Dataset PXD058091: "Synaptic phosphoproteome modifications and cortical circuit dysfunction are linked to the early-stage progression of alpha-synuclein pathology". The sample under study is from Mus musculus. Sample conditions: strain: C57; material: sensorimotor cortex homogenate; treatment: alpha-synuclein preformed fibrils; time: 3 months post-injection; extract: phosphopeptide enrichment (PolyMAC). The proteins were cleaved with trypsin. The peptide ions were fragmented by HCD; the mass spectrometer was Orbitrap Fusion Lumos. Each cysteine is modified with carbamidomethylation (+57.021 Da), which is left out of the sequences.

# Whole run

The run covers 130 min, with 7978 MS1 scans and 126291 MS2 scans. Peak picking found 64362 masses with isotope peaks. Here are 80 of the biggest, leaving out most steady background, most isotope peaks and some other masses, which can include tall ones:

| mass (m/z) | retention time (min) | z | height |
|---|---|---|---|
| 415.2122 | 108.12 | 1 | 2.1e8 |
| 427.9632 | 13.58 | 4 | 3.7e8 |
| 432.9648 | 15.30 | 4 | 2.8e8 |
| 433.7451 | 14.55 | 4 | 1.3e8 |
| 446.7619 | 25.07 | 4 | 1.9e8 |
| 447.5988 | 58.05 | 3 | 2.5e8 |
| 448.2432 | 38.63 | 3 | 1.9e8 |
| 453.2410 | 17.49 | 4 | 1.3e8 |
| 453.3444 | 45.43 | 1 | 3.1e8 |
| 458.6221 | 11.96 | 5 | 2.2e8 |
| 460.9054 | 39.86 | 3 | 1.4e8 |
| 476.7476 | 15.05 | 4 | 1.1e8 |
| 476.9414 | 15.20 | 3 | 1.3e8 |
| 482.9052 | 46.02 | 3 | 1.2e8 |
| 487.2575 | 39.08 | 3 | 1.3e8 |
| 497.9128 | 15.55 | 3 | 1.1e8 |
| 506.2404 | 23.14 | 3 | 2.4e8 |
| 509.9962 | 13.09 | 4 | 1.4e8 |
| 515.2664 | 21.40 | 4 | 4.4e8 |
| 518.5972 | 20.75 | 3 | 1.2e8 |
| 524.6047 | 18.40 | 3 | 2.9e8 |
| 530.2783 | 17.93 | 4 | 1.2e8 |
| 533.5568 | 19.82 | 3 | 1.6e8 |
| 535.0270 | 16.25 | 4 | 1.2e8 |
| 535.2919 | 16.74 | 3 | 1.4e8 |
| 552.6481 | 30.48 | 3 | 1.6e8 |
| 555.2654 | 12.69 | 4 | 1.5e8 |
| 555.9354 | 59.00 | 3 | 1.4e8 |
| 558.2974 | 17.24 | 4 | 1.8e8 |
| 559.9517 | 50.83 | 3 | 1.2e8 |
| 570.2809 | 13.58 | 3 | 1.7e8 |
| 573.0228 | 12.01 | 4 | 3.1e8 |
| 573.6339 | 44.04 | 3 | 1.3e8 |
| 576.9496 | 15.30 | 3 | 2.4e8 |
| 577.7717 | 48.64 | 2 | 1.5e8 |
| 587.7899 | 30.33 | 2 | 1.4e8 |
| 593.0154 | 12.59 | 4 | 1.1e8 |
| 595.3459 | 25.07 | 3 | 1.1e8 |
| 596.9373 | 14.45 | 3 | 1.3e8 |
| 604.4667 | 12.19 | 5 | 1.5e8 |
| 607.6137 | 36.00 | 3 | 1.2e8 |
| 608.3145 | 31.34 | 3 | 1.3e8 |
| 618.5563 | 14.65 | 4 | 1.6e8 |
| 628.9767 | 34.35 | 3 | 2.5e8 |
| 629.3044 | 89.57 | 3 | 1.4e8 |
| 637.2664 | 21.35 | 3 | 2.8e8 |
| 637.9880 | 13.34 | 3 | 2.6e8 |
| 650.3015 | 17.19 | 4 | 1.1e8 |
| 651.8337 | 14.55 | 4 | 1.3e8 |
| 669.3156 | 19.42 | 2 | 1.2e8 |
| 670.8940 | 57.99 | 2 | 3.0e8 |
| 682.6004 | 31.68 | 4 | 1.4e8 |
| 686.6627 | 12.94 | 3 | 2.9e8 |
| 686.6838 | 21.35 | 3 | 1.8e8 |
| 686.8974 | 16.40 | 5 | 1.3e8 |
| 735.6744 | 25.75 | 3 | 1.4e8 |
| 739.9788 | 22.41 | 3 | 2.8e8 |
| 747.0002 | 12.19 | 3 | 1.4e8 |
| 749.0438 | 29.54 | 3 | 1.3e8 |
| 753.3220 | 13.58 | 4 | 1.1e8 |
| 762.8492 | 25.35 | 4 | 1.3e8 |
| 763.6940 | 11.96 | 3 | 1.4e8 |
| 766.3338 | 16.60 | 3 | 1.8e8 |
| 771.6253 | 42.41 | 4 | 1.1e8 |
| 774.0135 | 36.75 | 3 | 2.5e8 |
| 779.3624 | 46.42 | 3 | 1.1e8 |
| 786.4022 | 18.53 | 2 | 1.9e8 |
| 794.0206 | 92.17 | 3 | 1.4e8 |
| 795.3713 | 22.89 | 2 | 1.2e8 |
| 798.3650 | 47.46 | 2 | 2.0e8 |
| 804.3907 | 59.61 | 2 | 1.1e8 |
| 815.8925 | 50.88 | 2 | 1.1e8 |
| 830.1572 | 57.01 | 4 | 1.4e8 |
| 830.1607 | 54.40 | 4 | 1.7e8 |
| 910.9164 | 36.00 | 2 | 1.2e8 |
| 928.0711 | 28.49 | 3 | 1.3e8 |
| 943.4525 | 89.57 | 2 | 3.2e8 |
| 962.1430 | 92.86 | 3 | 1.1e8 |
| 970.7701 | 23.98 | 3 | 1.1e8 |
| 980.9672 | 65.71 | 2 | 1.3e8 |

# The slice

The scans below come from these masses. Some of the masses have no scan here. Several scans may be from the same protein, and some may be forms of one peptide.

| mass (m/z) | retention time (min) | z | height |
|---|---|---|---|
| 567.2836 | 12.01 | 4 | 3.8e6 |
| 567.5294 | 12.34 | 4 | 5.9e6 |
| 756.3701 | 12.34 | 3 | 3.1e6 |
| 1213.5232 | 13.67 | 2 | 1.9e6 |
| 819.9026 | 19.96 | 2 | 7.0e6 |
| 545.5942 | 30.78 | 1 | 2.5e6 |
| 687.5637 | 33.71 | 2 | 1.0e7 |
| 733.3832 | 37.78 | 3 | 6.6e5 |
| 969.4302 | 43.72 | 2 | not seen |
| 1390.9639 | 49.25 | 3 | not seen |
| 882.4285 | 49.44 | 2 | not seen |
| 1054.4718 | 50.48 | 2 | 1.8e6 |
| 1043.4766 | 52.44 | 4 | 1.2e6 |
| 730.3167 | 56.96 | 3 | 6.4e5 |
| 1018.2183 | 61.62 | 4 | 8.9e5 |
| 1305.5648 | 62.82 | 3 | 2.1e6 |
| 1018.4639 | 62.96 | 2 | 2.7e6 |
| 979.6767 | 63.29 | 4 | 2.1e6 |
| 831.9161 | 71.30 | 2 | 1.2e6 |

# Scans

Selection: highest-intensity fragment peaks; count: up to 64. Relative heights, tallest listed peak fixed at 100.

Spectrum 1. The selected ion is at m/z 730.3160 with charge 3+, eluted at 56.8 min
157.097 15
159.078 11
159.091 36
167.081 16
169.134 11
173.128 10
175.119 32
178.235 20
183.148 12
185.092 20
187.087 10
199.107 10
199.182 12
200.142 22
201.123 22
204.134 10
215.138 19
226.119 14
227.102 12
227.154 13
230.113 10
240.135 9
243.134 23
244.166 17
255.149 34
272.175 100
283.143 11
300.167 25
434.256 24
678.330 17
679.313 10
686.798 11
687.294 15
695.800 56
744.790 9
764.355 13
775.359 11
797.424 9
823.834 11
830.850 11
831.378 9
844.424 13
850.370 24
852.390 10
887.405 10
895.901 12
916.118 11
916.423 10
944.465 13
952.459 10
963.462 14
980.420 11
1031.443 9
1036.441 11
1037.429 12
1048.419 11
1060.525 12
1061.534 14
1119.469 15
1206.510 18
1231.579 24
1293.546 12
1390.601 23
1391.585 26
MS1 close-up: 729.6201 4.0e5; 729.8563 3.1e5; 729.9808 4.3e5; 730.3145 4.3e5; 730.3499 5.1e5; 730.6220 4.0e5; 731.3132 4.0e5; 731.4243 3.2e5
Candidates, best first: {"WLLEGTPSSAS(ph)EGDEDMRK via the M+1 peak": "75%", "WLLEGTPSS(ph)ASEGDEDMRK via the M+1 peak": "20%"}
The fragments leave the site open.
Source protein: Paralemmin-1 (Palm, Q9Z0P4)
Peak identities, taking the likeliest candidate: {"159.091": "immonium W", "272.175": "a2", "300.167": "b2", "434.256": "y3", "678.330": "y5", "695.800": "y13-H3PO4^2+", "744.790": "y13^2+", "797.424": "b7", "823.834": "y15^2+", "850.370": "y7", "895.901": "y17-H3PO4^2+", "1048.419": "y9-H3PO4", "1119.469": "y10-H3PO4", "1206.510": "y11-H3PO4", "1293.546": "y12-H3PO4", "1390.601": "y13-H3PO4"}

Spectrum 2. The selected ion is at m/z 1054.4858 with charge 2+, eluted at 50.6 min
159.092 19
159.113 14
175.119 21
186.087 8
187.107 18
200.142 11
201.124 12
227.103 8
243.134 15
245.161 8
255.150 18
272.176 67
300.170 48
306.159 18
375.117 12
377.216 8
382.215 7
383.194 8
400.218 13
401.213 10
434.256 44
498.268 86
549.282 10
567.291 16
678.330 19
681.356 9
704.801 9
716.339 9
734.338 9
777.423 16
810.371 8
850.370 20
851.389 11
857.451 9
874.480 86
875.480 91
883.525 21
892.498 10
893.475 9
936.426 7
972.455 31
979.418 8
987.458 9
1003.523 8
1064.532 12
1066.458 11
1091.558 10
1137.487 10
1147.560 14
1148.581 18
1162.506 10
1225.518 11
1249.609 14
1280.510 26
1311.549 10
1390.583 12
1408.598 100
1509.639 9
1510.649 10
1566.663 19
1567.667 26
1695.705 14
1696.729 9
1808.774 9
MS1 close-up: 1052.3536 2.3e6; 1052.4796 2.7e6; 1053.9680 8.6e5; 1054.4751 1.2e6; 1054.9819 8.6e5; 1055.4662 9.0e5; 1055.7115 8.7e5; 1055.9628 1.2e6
Candidates, best first: {"WLLEGTPSSASEGDEDMRK": "99%"}
Source protein: Paralemmin-1 (Palm, Q9Z0P4)
Peak identities: {"159.092": "immonium W", "272.176": "a2", "300.170": "b2", "434.256": "y3", "549.282": "y4", "678.330": "y5", "704.801": "y13^2+", "850.370": "y7", "979.418": "y8", "1066.458": "y9", "1137.487": "y10", "1311.549": "y12", "1390.583": "y13-H2O", "1408.598": "y13", "1509.639": "y14", "1510.649": "y14 M+1", "1566.663": "y15", "1567.667": "y15 M+1", "1695.705": "y16", "1808.774": "y17"}

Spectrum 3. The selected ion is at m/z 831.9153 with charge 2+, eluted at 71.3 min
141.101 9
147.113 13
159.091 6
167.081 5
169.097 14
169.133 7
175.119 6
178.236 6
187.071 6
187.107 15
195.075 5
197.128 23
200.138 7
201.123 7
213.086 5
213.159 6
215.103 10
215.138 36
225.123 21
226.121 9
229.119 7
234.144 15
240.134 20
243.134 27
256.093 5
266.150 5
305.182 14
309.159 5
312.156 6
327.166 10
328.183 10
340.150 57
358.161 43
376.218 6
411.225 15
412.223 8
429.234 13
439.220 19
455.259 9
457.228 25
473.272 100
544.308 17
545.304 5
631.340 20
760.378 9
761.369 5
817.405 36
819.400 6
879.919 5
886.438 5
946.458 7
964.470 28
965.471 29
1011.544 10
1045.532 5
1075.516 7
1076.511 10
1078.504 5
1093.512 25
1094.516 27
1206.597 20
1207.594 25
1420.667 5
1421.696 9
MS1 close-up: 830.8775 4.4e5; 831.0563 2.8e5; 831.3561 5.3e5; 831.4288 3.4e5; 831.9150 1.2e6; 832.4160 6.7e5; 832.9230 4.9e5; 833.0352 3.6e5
Candidates, best first: {"EIDVLEFGESAPAASK": "99%"}
Source protein: Paralemmin-1 (Palm, Q9Z0P4)
Peak identities: {"141.101": "AP-CO internal", "147.113": "y1", "169.097": "AP internal", "187.071": "GE internal", "187.107": "DV-CO internal", "201.123": "ID-CO internal", "213.159": "VL internal", "215.103": "DV internal", "215.138": "a2", "225.123": "b2-H2O", "229.119": "ID internal", "234.144": "y2", "240.134": "APA internal", "243.134": "b2", "305.182": "y3", "327.166": "SAPA internal", "328.183": "IDV internal", "340.150": "b3-H2O", "358.161": "b3", "376.218": "y4", "429.234": "a4", "439.220": "b4-H2O", "455.259": "y5-H2O", "457.228": "b4", "473.272": "y5", "544.308": "y6", "631.340": "y7", "760.378": "y8", "817.405": "y9", "946.458": "y10-H2O", "964.470": "y10", "965.471": "y10 M+1", "1093.512": "y11", "1094.516": "y11 M+1", "1206.597": "y12", "1207.594": "y12 M+1"}

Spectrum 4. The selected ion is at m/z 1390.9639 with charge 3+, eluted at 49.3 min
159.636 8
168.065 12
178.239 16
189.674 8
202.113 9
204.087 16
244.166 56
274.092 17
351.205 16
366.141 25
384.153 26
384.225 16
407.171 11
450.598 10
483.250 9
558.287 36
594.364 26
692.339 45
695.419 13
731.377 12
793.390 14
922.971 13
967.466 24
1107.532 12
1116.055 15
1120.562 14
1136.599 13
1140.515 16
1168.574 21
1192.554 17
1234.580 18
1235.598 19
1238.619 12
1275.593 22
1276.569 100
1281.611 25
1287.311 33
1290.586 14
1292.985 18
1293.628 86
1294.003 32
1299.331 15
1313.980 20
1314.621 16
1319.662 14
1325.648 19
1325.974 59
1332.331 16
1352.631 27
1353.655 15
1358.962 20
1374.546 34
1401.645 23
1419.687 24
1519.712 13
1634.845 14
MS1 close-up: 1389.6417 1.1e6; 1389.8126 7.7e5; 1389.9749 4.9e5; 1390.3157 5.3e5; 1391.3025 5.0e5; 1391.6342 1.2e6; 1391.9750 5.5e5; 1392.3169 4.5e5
Candidates, best first: {"ENSAAPSPGRPQS(ph)AS(ph)PAKEEQKSETLVNAQQTPLGT(ph)PK": "10%", "ENSAAPSPGRPQSAS(ph)PAKEEQKSET(ph)LVNAQQTPLGT(ph)PK": "10%", "ENSAAPSPGRPQSAS(ph)PAKEEQKS(ph)ETLVNAQQTPLGT(ph)PK": "10%", "ENSAAPS(ph)PGRPQSAS(ph)PAKEEQKSETLVNAQQTPLGT(ph)PK": "5%"}
The fragments leave the site open.
Source protein: Paralemmin-1 (Palm, Q9Z0P4), if the peptide is right
Peak identities, taking the likeliest candidate: {"204.087": "y3-H2O^2+", "244.166": "y2", "384.153": "b4-H2O", "384.225": "y4-H3PO4", "407.171": "y3-H2O", "594.364": "y6-H3PO4", "692.339": "y6", "695.419": "y7-H3PO4", "793.390": "y7", "967.466": "b10", "1120.562": "y10", "1136.599": "y11-H3PO4", "1192.554": "b12", "1234.580": "y11"}

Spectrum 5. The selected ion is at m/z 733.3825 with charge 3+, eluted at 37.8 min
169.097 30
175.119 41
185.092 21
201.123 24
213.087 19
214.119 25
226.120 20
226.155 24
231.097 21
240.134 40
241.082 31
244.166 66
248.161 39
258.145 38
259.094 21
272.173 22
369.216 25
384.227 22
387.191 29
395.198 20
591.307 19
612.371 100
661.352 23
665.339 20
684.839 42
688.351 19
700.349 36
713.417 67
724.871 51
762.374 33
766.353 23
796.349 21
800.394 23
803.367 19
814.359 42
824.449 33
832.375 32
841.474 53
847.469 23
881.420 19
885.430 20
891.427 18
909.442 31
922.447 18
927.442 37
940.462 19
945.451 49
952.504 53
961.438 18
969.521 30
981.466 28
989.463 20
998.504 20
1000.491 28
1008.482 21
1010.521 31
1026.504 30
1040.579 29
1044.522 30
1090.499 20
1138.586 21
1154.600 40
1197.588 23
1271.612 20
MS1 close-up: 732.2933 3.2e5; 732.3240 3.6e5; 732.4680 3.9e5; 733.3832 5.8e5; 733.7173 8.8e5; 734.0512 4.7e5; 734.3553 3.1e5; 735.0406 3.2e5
Candidates, best first: {"EEQKSETLVNAQQTPLGTPK": "99%"}
Source protein: Paralemmin-1 (Palm, Q9Z0P4)
Peak identities: {"214.119": "VN internal", "226.155": "y2-H2O", "231.097": "a2", "241.082": "b2-H2O", "244.166": "y2", "259.094": "b2", "369.216": "TPLG internal", "384.227": "y4-H2O", "612.371": "y6", "713.417": "y7", "814.359": "b7-H2O", "824.449": "y8-NH3", "832.375": "b7", "841.474": "y8", "927.442": "b8-H2O", "945.451": "b8", "952.504": "y9-NH3", "969.521": "y9", "1026.504": "b19^2+", "1040.579": "y10", "1044.522": "b9", "1154.600": "y11"}

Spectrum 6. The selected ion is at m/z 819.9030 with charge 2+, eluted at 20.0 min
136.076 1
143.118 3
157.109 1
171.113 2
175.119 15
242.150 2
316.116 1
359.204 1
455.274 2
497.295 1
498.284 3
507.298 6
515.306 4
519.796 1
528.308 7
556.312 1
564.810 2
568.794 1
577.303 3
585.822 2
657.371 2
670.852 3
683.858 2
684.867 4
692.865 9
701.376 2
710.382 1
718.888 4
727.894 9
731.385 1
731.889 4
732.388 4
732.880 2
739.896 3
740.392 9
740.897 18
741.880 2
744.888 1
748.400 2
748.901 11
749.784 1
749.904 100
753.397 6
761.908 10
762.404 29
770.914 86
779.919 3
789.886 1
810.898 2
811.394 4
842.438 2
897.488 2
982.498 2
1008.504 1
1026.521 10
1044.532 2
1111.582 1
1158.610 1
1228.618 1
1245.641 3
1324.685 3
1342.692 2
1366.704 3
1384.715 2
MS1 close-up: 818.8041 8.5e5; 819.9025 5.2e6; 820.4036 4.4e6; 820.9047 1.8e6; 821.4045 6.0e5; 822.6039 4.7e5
Candidates, best first: {"GLAEDVTRTT(ph)PSRR": "75%", "GLAEDVTRT(ph)TPSRR": "15%", "GLAEDVTRTTPS(ph)RR": "5%"}
The fragments leave the site open.
Source protein: Paralemmin-1 (Palm, Q9Z0P4)
Peak identities, taking the likeliest candidate: {"143.118": "a2", "157.109": "y1-H2O", "171.113": "b2", "175.119": "y1", "242.150": "b3", "316.116": "AED internal", "359.204": "TRT internal", "497.295": "y4-H2O", "498.284": "y4-NH3", "515.306": "y4", "528.308": "y9-H3PO4^2+", "585.822": "y10-H3PO4^2+", "683.858": "b13-H3PO4^2+", "770.914": "precursor-H3PO4^2+", "810.898": "precursor-H2O^2+", "811.394": "precursor-NH3^2+", "842.438": "b8", "1026.521": "b10-H3PO4", "1366.704": "b13-H3PO4"}

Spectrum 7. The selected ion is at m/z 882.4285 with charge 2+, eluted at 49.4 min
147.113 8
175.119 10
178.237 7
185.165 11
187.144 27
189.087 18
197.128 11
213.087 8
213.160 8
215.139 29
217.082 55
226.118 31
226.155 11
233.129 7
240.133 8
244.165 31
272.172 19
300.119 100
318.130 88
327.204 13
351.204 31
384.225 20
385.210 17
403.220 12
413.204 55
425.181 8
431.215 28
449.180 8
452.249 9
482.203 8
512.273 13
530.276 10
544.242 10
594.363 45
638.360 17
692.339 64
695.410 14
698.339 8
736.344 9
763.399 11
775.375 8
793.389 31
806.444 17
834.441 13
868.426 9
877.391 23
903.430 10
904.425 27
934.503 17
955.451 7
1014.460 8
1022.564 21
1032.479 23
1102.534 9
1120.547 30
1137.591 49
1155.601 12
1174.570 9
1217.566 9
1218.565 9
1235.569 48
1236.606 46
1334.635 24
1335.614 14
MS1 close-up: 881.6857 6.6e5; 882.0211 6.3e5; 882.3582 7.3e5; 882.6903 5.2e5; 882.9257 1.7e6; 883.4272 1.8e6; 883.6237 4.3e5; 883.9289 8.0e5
Candidates, best first: {"SETLVNAQQTPLGT(ph)PK": "90%"}
Source protein: Paralemmin-1 (Palm, Q9Z0P4)
Peak identities: {"147.113": "y1", "185.165": "LV-CO internal", "187.144": "TL-CO internal", "189.087": "a2", "197.128": "TL-H2O internal", "213.160": "LV internal", "215.139": "TL internal", "217.082": "b2", "226.155": "y2-H2O", "244.165": "y2", "300.119": "b3-H2O", "318.130": "b3", "327.204": "y3-H3PO4", "384.225": "y4-H3PO4", "403.220": "a4", "413.204": "b4-H2O", "425.181": "y3", "431.215": "b4", "449.180": "PLGT(ph) internal", "482.203": "y4", "512.273": "b5-H2O", "530.276": "b5", "594.363": "y6-H3PO4", "692.339": "y6", "695.410": "y7-H3PO4", "698.339": "b7-NH3", "775.375": "y7-H2O", "793.389": "y7", "903.430": "y8-H2O", "904.425": "y8-NH3", "1022.564": "y10-H3PO4", "1032.479": "y9-NH3", "1102.534": "y10-H2O", "1120.547": "y10", "1217.566": "y11-NH3", "1218.565": "y11-NH3 M+1"}

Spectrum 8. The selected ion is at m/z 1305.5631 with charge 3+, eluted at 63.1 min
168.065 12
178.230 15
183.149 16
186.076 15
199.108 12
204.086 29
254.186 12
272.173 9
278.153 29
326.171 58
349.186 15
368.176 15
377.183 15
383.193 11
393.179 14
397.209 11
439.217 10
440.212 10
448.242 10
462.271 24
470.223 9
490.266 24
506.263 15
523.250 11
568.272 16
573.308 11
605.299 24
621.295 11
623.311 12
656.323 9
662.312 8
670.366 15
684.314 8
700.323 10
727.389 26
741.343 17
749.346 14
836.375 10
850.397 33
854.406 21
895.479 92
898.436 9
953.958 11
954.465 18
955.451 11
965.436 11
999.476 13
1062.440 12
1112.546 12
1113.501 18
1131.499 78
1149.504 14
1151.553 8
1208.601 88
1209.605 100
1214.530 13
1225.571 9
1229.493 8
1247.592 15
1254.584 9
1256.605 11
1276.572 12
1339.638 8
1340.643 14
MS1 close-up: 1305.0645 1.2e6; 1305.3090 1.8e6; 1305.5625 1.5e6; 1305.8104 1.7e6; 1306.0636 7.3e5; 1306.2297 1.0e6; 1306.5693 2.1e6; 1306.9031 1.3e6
Candidates, best first: unknown

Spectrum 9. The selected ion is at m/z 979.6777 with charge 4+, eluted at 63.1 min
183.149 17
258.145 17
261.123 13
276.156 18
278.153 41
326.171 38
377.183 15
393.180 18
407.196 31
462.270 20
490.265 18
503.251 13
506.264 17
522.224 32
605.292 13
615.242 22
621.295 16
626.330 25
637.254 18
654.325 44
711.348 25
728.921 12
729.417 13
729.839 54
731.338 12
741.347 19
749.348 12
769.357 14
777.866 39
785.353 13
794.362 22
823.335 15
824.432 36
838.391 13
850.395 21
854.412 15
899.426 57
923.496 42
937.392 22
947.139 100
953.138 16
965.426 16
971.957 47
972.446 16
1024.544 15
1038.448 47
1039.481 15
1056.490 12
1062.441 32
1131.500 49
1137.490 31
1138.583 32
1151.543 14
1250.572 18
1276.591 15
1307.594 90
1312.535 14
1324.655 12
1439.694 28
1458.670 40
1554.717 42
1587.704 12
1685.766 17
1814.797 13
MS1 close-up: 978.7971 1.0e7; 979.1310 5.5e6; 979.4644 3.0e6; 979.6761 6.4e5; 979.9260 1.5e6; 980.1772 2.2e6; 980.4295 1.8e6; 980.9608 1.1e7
Candidates, best first: {"EPAPLNGSAAELPATKEENQTGPTTT(ph)PS(ph)DTQDLDMK via the M+1 peak": "40%", "EPAPLNGS(ph)AAELPATKEENQTGPTTTPS(ph)DTQDLDMK via the M+1 peak": "25%", "EPAPLNGSAAELPATKEENQTGPT(ph)TTPS(ph)DTQDLDMK via the M+1 peak": "5%"}
The fragments leave the site open.
Source protein: Paralemmin-1 (Palm, Q9Z0P4), if the peptide is right
Peak identities, taking the likeliest candidate: {"278.153": "y2", "377.183": "b4-H2O", "393.180": "y3", "490.265": "b5-H2O", "506.264": "y4", "605.292": "b6-NH3", "615.242": "y10^2+", "621.295": "y5", "731.338": "y6-H2O", "749.348": "y6", "850.395": "y7", "965.426": "y8", "1131.500": "y10-H3PO4"}

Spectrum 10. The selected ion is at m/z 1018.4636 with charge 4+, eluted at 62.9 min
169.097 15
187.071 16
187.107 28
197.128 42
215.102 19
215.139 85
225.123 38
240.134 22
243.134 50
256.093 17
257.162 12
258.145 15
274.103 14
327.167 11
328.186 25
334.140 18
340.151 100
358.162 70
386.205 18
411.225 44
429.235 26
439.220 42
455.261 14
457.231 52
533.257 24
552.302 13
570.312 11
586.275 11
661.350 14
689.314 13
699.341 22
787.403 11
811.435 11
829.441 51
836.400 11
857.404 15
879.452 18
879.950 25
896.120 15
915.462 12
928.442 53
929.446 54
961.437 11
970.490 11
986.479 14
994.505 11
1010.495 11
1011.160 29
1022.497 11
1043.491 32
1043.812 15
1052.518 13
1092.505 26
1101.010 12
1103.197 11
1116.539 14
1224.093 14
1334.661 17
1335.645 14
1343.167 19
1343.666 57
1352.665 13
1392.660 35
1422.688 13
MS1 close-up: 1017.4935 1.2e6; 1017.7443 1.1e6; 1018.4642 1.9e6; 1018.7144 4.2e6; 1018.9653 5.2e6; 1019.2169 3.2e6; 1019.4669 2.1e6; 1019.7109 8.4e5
Candidates, best first: {"EIDVLEFGESAPAASKENSAAPSPGRPQS(ph)AS(ph)PAKEEQK via the M+1 peak": "25%", "EIDVLEFGESAPAASKENSAAPS(ph)PGRPQSAS(ph)PAKEEQK via the M+1 peak": "25%"}
The fragments leave the site open.
Source protein: Paralemmin-1 (Palm, Q9Z0P4), if the peptide is right
Peak identities, taking the likeliest candidate: {"169.097": "AP internal", "187.071": "GE internal", "187.107": "DV-CO internal", "215.102": "DV internal", "215.139": "a2", "225.123": "b2-H2O", "240.134": "APA internal", "243.134": "b2", "256.093": "GES-H2O internal", "257.162": "y2-H2O", "258.145": "y2-NH3", "274.103": "GES internal", "327.167": "SAPA internal", "328.186": "IDV internal", "334.140": "EFG internal", "340.151": "b3-H2O", "358.162": "b3", "386.205": "y3-H2O", "429.235": "a4", "439.220": "b4-H2O", "455.261": "PAASK internal", "457.231": "b4", "533.257": "y4", "552.302": "b5-H2O", "570.312": "b5", "661.350": "y5", "811.435": "y7-H2O", "829.441": "y7", "836.400": "y15-H3PO4^2+", "928.442": "y17-H3PO4^2+"}

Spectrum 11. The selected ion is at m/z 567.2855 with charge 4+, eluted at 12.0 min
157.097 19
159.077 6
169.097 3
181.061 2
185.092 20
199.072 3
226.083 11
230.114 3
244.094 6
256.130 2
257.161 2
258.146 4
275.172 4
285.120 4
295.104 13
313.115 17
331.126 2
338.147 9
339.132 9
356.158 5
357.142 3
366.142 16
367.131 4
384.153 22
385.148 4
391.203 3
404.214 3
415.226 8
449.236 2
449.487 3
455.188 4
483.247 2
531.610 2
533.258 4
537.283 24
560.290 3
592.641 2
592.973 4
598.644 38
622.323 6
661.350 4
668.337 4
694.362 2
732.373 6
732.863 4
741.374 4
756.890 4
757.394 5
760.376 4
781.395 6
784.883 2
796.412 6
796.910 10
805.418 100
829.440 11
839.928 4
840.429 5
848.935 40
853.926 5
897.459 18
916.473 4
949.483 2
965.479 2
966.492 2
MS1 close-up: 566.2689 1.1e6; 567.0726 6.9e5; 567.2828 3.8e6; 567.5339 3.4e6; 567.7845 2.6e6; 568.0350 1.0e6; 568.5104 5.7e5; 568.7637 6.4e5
Candidates, best first: {"ENSAAPSPGRPQSASPAKEEQK": "99%"}
Source protein: Paralemmin-1 (Palm, Q9Z0P4)
Peak identities: {"157.097": "PS-CO internal", "159.077": "SA internal", "169.097": "AP internal", "185.092": "PS internal", "226.083": "b2-H2O", "230.114": "SAA internal", "244.094": "b2", "256.130": "APS internal", "257.161": "y2-H2O", "258.146": "y2-NH3", "275.172": "y2", "313.115": "b3-H2O", "331.126": "b3", "384.153": "b4-H2O", "404.214": "y3", "415.226": "y7^2+", "455.188": "b5-H2O", "533.258": "y4", "537.283": "y15^3+", "598.644": "y17^3+", "622.323": "y18^3+", "661.350": "y5", "756.890": "y14^2+", "757.394": "y14^2+ M+1", "796.412": "y15-H2O^2+", "796.910": "y15-NH3^2+", "805.418": "y15^2+", "829.440": "y7", "839.928": "y16-H2O^2+", "840.429": "y16-NH3^2+", "848.935": "y16^2+", "897.459": "y17^2+", "916.473": "y8"}

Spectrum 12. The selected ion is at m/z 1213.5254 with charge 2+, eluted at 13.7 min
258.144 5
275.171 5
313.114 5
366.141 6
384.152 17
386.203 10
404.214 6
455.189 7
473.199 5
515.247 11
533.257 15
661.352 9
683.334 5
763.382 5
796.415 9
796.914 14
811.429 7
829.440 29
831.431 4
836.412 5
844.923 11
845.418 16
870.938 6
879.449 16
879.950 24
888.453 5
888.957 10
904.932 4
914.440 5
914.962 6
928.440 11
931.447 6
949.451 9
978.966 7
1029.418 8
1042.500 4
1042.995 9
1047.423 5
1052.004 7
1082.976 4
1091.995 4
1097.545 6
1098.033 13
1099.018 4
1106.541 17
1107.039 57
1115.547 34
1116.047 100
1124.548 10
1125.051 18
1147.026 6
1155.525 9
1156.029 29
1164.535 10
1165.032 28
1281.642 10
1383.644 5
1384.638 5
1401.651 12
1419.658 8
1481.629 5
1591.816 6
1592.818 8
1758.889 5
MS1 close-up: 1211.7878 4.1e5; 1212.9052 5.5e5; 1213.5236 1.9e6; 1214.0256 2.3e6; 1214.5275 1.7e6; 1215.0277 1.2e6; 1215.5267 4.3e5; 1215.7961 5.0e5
Relative to scan 11, the neutral mass is about 159.92 Da heavier. The peaks in common include scan 11's y2, y3, y4, y5 and y7.
Candidates, best first: {"ENSAAPS(ph)PGRPQSAS(ph)PAKEEQK": "75%", "ENSAAPS(ph)PGRPQS(ph)ASPAKEEQK": "10%"}
The fragments leave the site open.
Source protein: Paralemmin-1 (Palm, Q9Z0P4)
Peak identities, taking the likeliest candidate: {"258.144": "y2-NH3", "275.171": "y2", "313.114": "b3-H2O", "384.152": "b4-H2O", "386.203": "y3-H2O", "404.214": "y3", "455.189": "b5-H2O", "473.199": "b5", "515.247": "y4-H2O", "533.257": "y4", "661.352": "y5", "683.334": "PAKEEQ internal", "796.415": "y15-H3PO4^2+", "796.914": "y15-H3PO4^2+ M+1", "811.429": "y7-H2O", "829.440": "y7", "928.440": "y17-H3PO4^2+", "949.451": "b10-H3PO4", "1029.418": "b10-H2O", "1042.995": "y20-H3PO4^2+", "1047.423": "b10", "1082.976": "y20-H2O^2+", "1164.535": "precursor-H3PO4^2+", "1281.642": "y12-H3PO4", "1591.816": "y15-H3PO4", "1592.818": "y15-H3PO4 M+1"}

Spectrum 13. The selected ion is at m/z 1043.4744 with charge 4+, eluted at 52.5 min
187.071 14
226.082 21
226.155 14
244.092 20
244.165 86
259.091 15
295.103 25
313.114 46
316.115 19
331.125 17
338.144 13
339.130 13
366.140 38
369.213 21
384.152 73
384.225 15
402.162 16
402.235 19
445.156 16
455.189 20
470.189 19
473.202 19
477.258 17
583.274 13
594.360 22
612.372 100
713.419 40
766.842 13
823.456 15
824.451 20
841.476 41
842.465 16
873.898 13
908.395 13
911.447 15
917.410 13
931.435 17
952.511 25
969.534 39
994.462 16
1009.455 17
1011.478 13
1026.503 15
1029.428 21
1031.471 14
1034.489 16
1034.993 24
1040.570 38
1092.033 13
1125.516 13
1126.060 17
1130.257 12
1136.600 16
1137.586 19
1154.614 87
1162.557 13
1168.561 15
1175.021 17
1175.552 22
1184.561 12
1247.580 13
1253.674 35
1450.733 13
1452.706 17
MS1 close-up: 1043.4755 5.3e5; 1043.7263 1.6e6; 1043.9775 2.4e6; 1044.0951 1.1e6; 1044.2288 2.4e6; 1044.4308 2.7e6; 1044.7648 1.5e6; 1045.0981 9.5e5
Candidates, best first: {"ENSAAPS(ph)PGRPQSAS(ph)PAKEEQKS(ph)ETLVNAQQTPLGTPK": "20%", "ENSAAPS(ph)PGRPQS(ph)AS(ph)PAKEEQKSETLVNAQQTPLGTPK": "20%", "ENSAAPS(ph)PGRPQSAS(ph)PAKEEQKSET(ph)LVNAQQTPLGTPK": "10%", "ENSAAPSPGRPQS(ph)AS(ph)PAKEEQKS(ph)ETLVNAQQTPLGTPK": "5%"}
The fragments leave the site open.
Source protein: Paralemmin-1 (Palm, Q9Z0P4), if the peptide is right
Peak identities, taking the likeliest candidate: {"226.082": "b2-H2O", "226.155": "y2-H2O", "244.092": "b2", "244.165": "y2", "259.091": "EE internal", "313.114": "b3-H2O", "331.125": "b3", "369.213": "TPLG internal", "384.152": "b4-H2O", "384.225": "y4-H2O", "402.162": "b4", "402.235": "y4", "455.189": "b5-H2O", "473.202": "b5", "594.360": "y6-H2O", "612.372": "y6", "713.419": "y7", "824.451": "y8-NH3", "841.476": "y8", "952.511": "y9-NH3", "969.534": "y9", "1040.570": "y10", "1136.600": "y11-H2O", "1137.586": "y11-NH3", "1154.614": "y11", "1253.674": "y12"}

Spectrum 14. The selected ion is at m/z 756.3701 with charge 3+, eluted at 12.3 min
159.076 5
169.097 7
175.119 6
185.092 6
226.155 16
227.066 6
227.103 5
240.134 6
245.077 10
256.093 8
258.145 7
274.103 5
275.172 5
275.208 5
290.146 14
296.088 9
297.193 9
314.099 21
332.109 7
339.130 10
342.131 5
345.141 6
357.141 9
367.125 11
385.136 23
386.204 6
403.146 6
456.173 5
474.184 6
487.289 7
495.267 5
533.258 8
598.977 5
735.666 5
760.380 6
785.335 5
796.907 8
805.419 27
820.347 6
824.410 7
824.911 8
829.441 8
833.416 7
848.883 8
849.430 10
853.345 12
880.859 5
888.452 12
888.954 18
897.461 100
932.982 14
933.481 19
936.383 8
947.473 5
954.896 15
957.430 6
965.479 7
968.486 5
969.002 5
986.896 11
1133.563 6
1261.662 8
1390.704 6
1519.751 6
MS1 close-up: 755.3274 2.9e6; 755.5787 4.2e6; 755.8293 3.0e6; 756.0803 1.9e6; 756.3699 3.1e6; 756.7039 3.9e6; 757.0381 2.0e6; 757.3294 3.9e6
Against scan 11, the neutral mass is about 0.98 Da heavier. The peaks in common include scan 11's y2, y4, y7, y15^2+ and y17^2+. Shifted by that mass: that scan's b2 to 245.077, b3 to 332.109.
Candidates, best first: {"EN(deam)SAAPSPGRPQSASPAKEEQK": "85%"}
Source protein: Paralemmin-1 (Palm, Q9Z0P4)
Peak identities: {"159.076": "SA internal", "169.097": "AP internal", "185.092": "PS internal", "227.066": "b2-H2O", "240.134": "AAP internal", "245.077": "b2", "256.093": "N(deam)SA-H2O internal", "258.145": "y2-NH3", "274.103": "N(deam)SA internal", "275.172": "y2", "297.193": "PAK internal", "314.099": "b3-H2O", "332.109": "b3", "345.141": "N(deam)SAA internal", "385.136": "b4-H2O", "386.204": "y3-H2O", "403.146": "b4", "456.173": "b5-H2O", "474.184": "b5", "495.267": "PSPGR internal", "533.258": "y4", "796.907": "y15-NH3^2+", "805.419": "y15^2+", "829.441": "y7", "888.452": "y17-H2O^2+", "888.954": "y17-NH3^2+", "897.461": "y17^2+", "932.982": "y18^2+", "933.481": "y18^2+ M+1"}

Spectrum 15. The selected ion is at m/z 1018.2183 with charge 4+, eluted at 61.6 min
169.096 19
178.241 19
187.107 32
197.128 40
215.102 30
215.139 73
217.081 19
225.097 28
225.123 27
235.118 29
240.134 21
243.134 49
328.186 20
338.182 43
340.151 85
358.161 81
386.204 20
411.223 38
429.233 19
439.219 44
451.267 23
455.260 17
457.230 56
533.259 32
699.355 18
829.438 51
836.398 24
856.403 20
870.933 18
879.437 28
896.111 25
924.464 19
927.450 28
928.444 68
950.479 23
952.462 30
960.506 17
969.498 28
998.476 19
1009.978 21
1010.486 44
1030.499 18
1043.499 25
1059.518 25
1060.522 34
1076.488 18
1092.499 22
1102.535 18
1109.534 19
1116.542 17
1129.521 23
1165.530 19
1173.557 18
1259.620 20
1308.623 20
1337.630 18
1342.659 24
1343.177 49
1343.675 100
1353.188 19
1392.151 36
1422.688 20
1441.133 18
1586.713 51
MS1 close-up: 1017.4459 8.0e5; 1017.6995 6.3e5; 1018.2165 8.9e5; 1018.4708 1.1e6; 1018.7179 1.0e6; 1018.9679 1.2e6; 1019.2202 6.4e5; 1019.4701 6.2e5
Candidates, best first: {"EIDVLEFGESAPAASKENSAAPSPGRPQS(ph)AS(ph)PAKEEQK": "40%", "EIDVLEFGESAPAASKENSAAPS(ph)PGRPQSAS(ph)PAKEEQK": "15%"}
The fragments leave the site open.
Source protein: Paralemmin-1 (Palm, Q9Z0P4), if the peptide is right
Peak identities, taking the likeliest candidate: {"215.139": "a2", "225.123": "b2-H2O", "240.134": "APA internal", "243.134": "b2", "328.186": "IDV internal", "340.151": "b3-H2O", "358.161": "b3", "386.204": "y3-H2O", "429.233": "a4", "439.219": "b4-H2O", "455.260": "PAASK internal", "457.230": "b4", "533.259": "y4", "699.355": "b6", "829.438": "y7", "836.398": "y15-H3PO4^2+", "928.444": "y17-H3PO4^2+", "969.498": "y9-H3PO4"}

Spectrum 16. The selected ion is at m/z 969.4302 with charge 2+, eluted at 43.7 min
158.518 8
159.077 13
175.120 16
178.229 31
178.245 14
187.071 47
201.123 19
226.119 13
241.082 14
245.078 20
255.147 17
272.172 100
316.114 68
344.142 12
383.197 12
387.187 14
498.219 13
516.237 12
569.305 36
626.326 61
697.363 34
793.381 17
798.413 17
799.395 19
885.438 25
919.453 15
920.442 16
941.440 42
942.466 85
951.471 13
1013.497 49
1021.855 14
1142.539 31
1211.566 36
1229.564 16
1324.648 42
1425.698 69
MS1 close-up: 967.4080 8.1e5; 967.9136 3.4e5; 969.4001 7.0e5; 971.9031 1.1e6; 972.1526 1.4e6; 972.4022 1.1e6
Candidates, best first: {"ADEVTLS(ph)EAGSTAGPAEPR": "99%"}
Source protein: Paralemmin-1 (Palm, Q9Z0P4)
Peak identities: {"159.077": "a2", "175.120": "y1", "187.071": "b2", "201.123": "VT internal", "226.119": "AGP internal", "245.078": "DE internal", "255.147": "y2-NH3", "272.172": "y2", "316.114": "b3", "498.219": "b5-H2O", "516.237": "b5", "569.305": "y5", "626.326": "y6", "697.363": "y7", "798.413": "y8", "885.438": "y9", "920.442": "precursor-H3PO4^2+", "942.466": "y10", "1013.497": "y11", "1142.539": "y12", "1211.566": "y13-H3PO4", "1324.648": "y14-H3PO4", "1425.698": "y15-H3PO4"}

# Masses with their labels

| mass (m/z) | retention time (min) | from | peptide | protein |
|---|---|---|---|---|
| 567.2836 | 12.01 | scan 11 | ENSAAPSPGRPQSASPAKEEQK | Palm |
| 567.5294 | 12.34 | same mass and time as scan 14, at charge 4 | EN(deam)SAAPSPGRPQSASPAKEEQK | Palm |
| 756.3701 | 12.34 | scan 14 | EN(deam)SAAPSPGRPQSASPAKEEQK | Palm |
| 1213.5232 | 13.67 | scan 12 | ENSAAPS(ph)PGRPQSAS(ph)PAKEEQK (site uncertain) | Palm |
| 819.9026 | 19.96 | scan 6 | GLAEDVTRTT(ph)PSRR (site uncertain) | Palm |
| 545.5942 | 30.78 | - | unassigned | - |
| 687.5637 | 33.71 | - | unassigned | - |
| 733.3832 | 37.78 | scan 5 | EEQKSETLVNAQQTPLGTPK | Palm |
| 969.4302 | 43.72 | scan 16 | ADEVTLS(ph)EAGSTAGPAEPR | Palm |
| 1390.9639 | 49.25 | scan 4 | ENSAAPSPGRPQS(ph)AS(ph)PAKEEQKSETLVNAQQTPLGT(ph)PK (only a guess) | Palm, if the peptide is right |
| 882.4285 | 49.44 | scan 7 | SETLVNAQQTPLGT(ph)PK | Palm |
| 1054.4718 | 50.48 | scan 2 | WLLEGTPSSASEGDEDMRK | Palm |
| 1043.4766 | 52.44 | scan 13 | ENSAAPS(ph)PGRPQSAS(ph)PAKEEQKS(ph)ETLVNAQQTPLGTPK (only a guess) | Palm, if the peptide is right |
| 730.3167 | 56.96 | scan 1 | WLLEGTPSSAS(ph)EGDEDMRK via the M+1 peak (site uncertain) | Palm |
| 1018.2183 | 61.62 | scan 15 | EIDVLEFGESAPAASKENSAAPSPGRPQS(ph)AS(ph)PAKEEQK (only a guess) | Palm, if the peptide is right |
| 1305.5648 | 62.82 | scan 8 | unassigned | - |
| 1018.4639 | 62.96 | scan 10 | EIDVLEFGESAPAASKENSAAPSPGRPQS(ph)AS(ph)PAKEEQK via the M+1 peak (only a guess) | Palm, if the peptide is right |
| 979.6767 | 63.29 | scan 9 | EPAPLNGSAAELPATKEENQTGPTTT(ph)PS(ph)DTQDLDMK via the M+1 peak (only a guess) | Palm, if the peptide is right |
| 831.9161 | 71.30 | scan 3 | EIDVLEFGESAPAASK | Palm |

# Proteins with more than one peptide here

- Scans 1, 2, 3, 5, 6, 7, 11, 12, 14 and 16: 7 peptides of Paralemmin-1 (Palm, Q9Z0P4). These scans cover residues 54-72, 94-147 and 238-270 of its 383 residues. Scans 4, 9, 10, 13 and 15 may belong here too.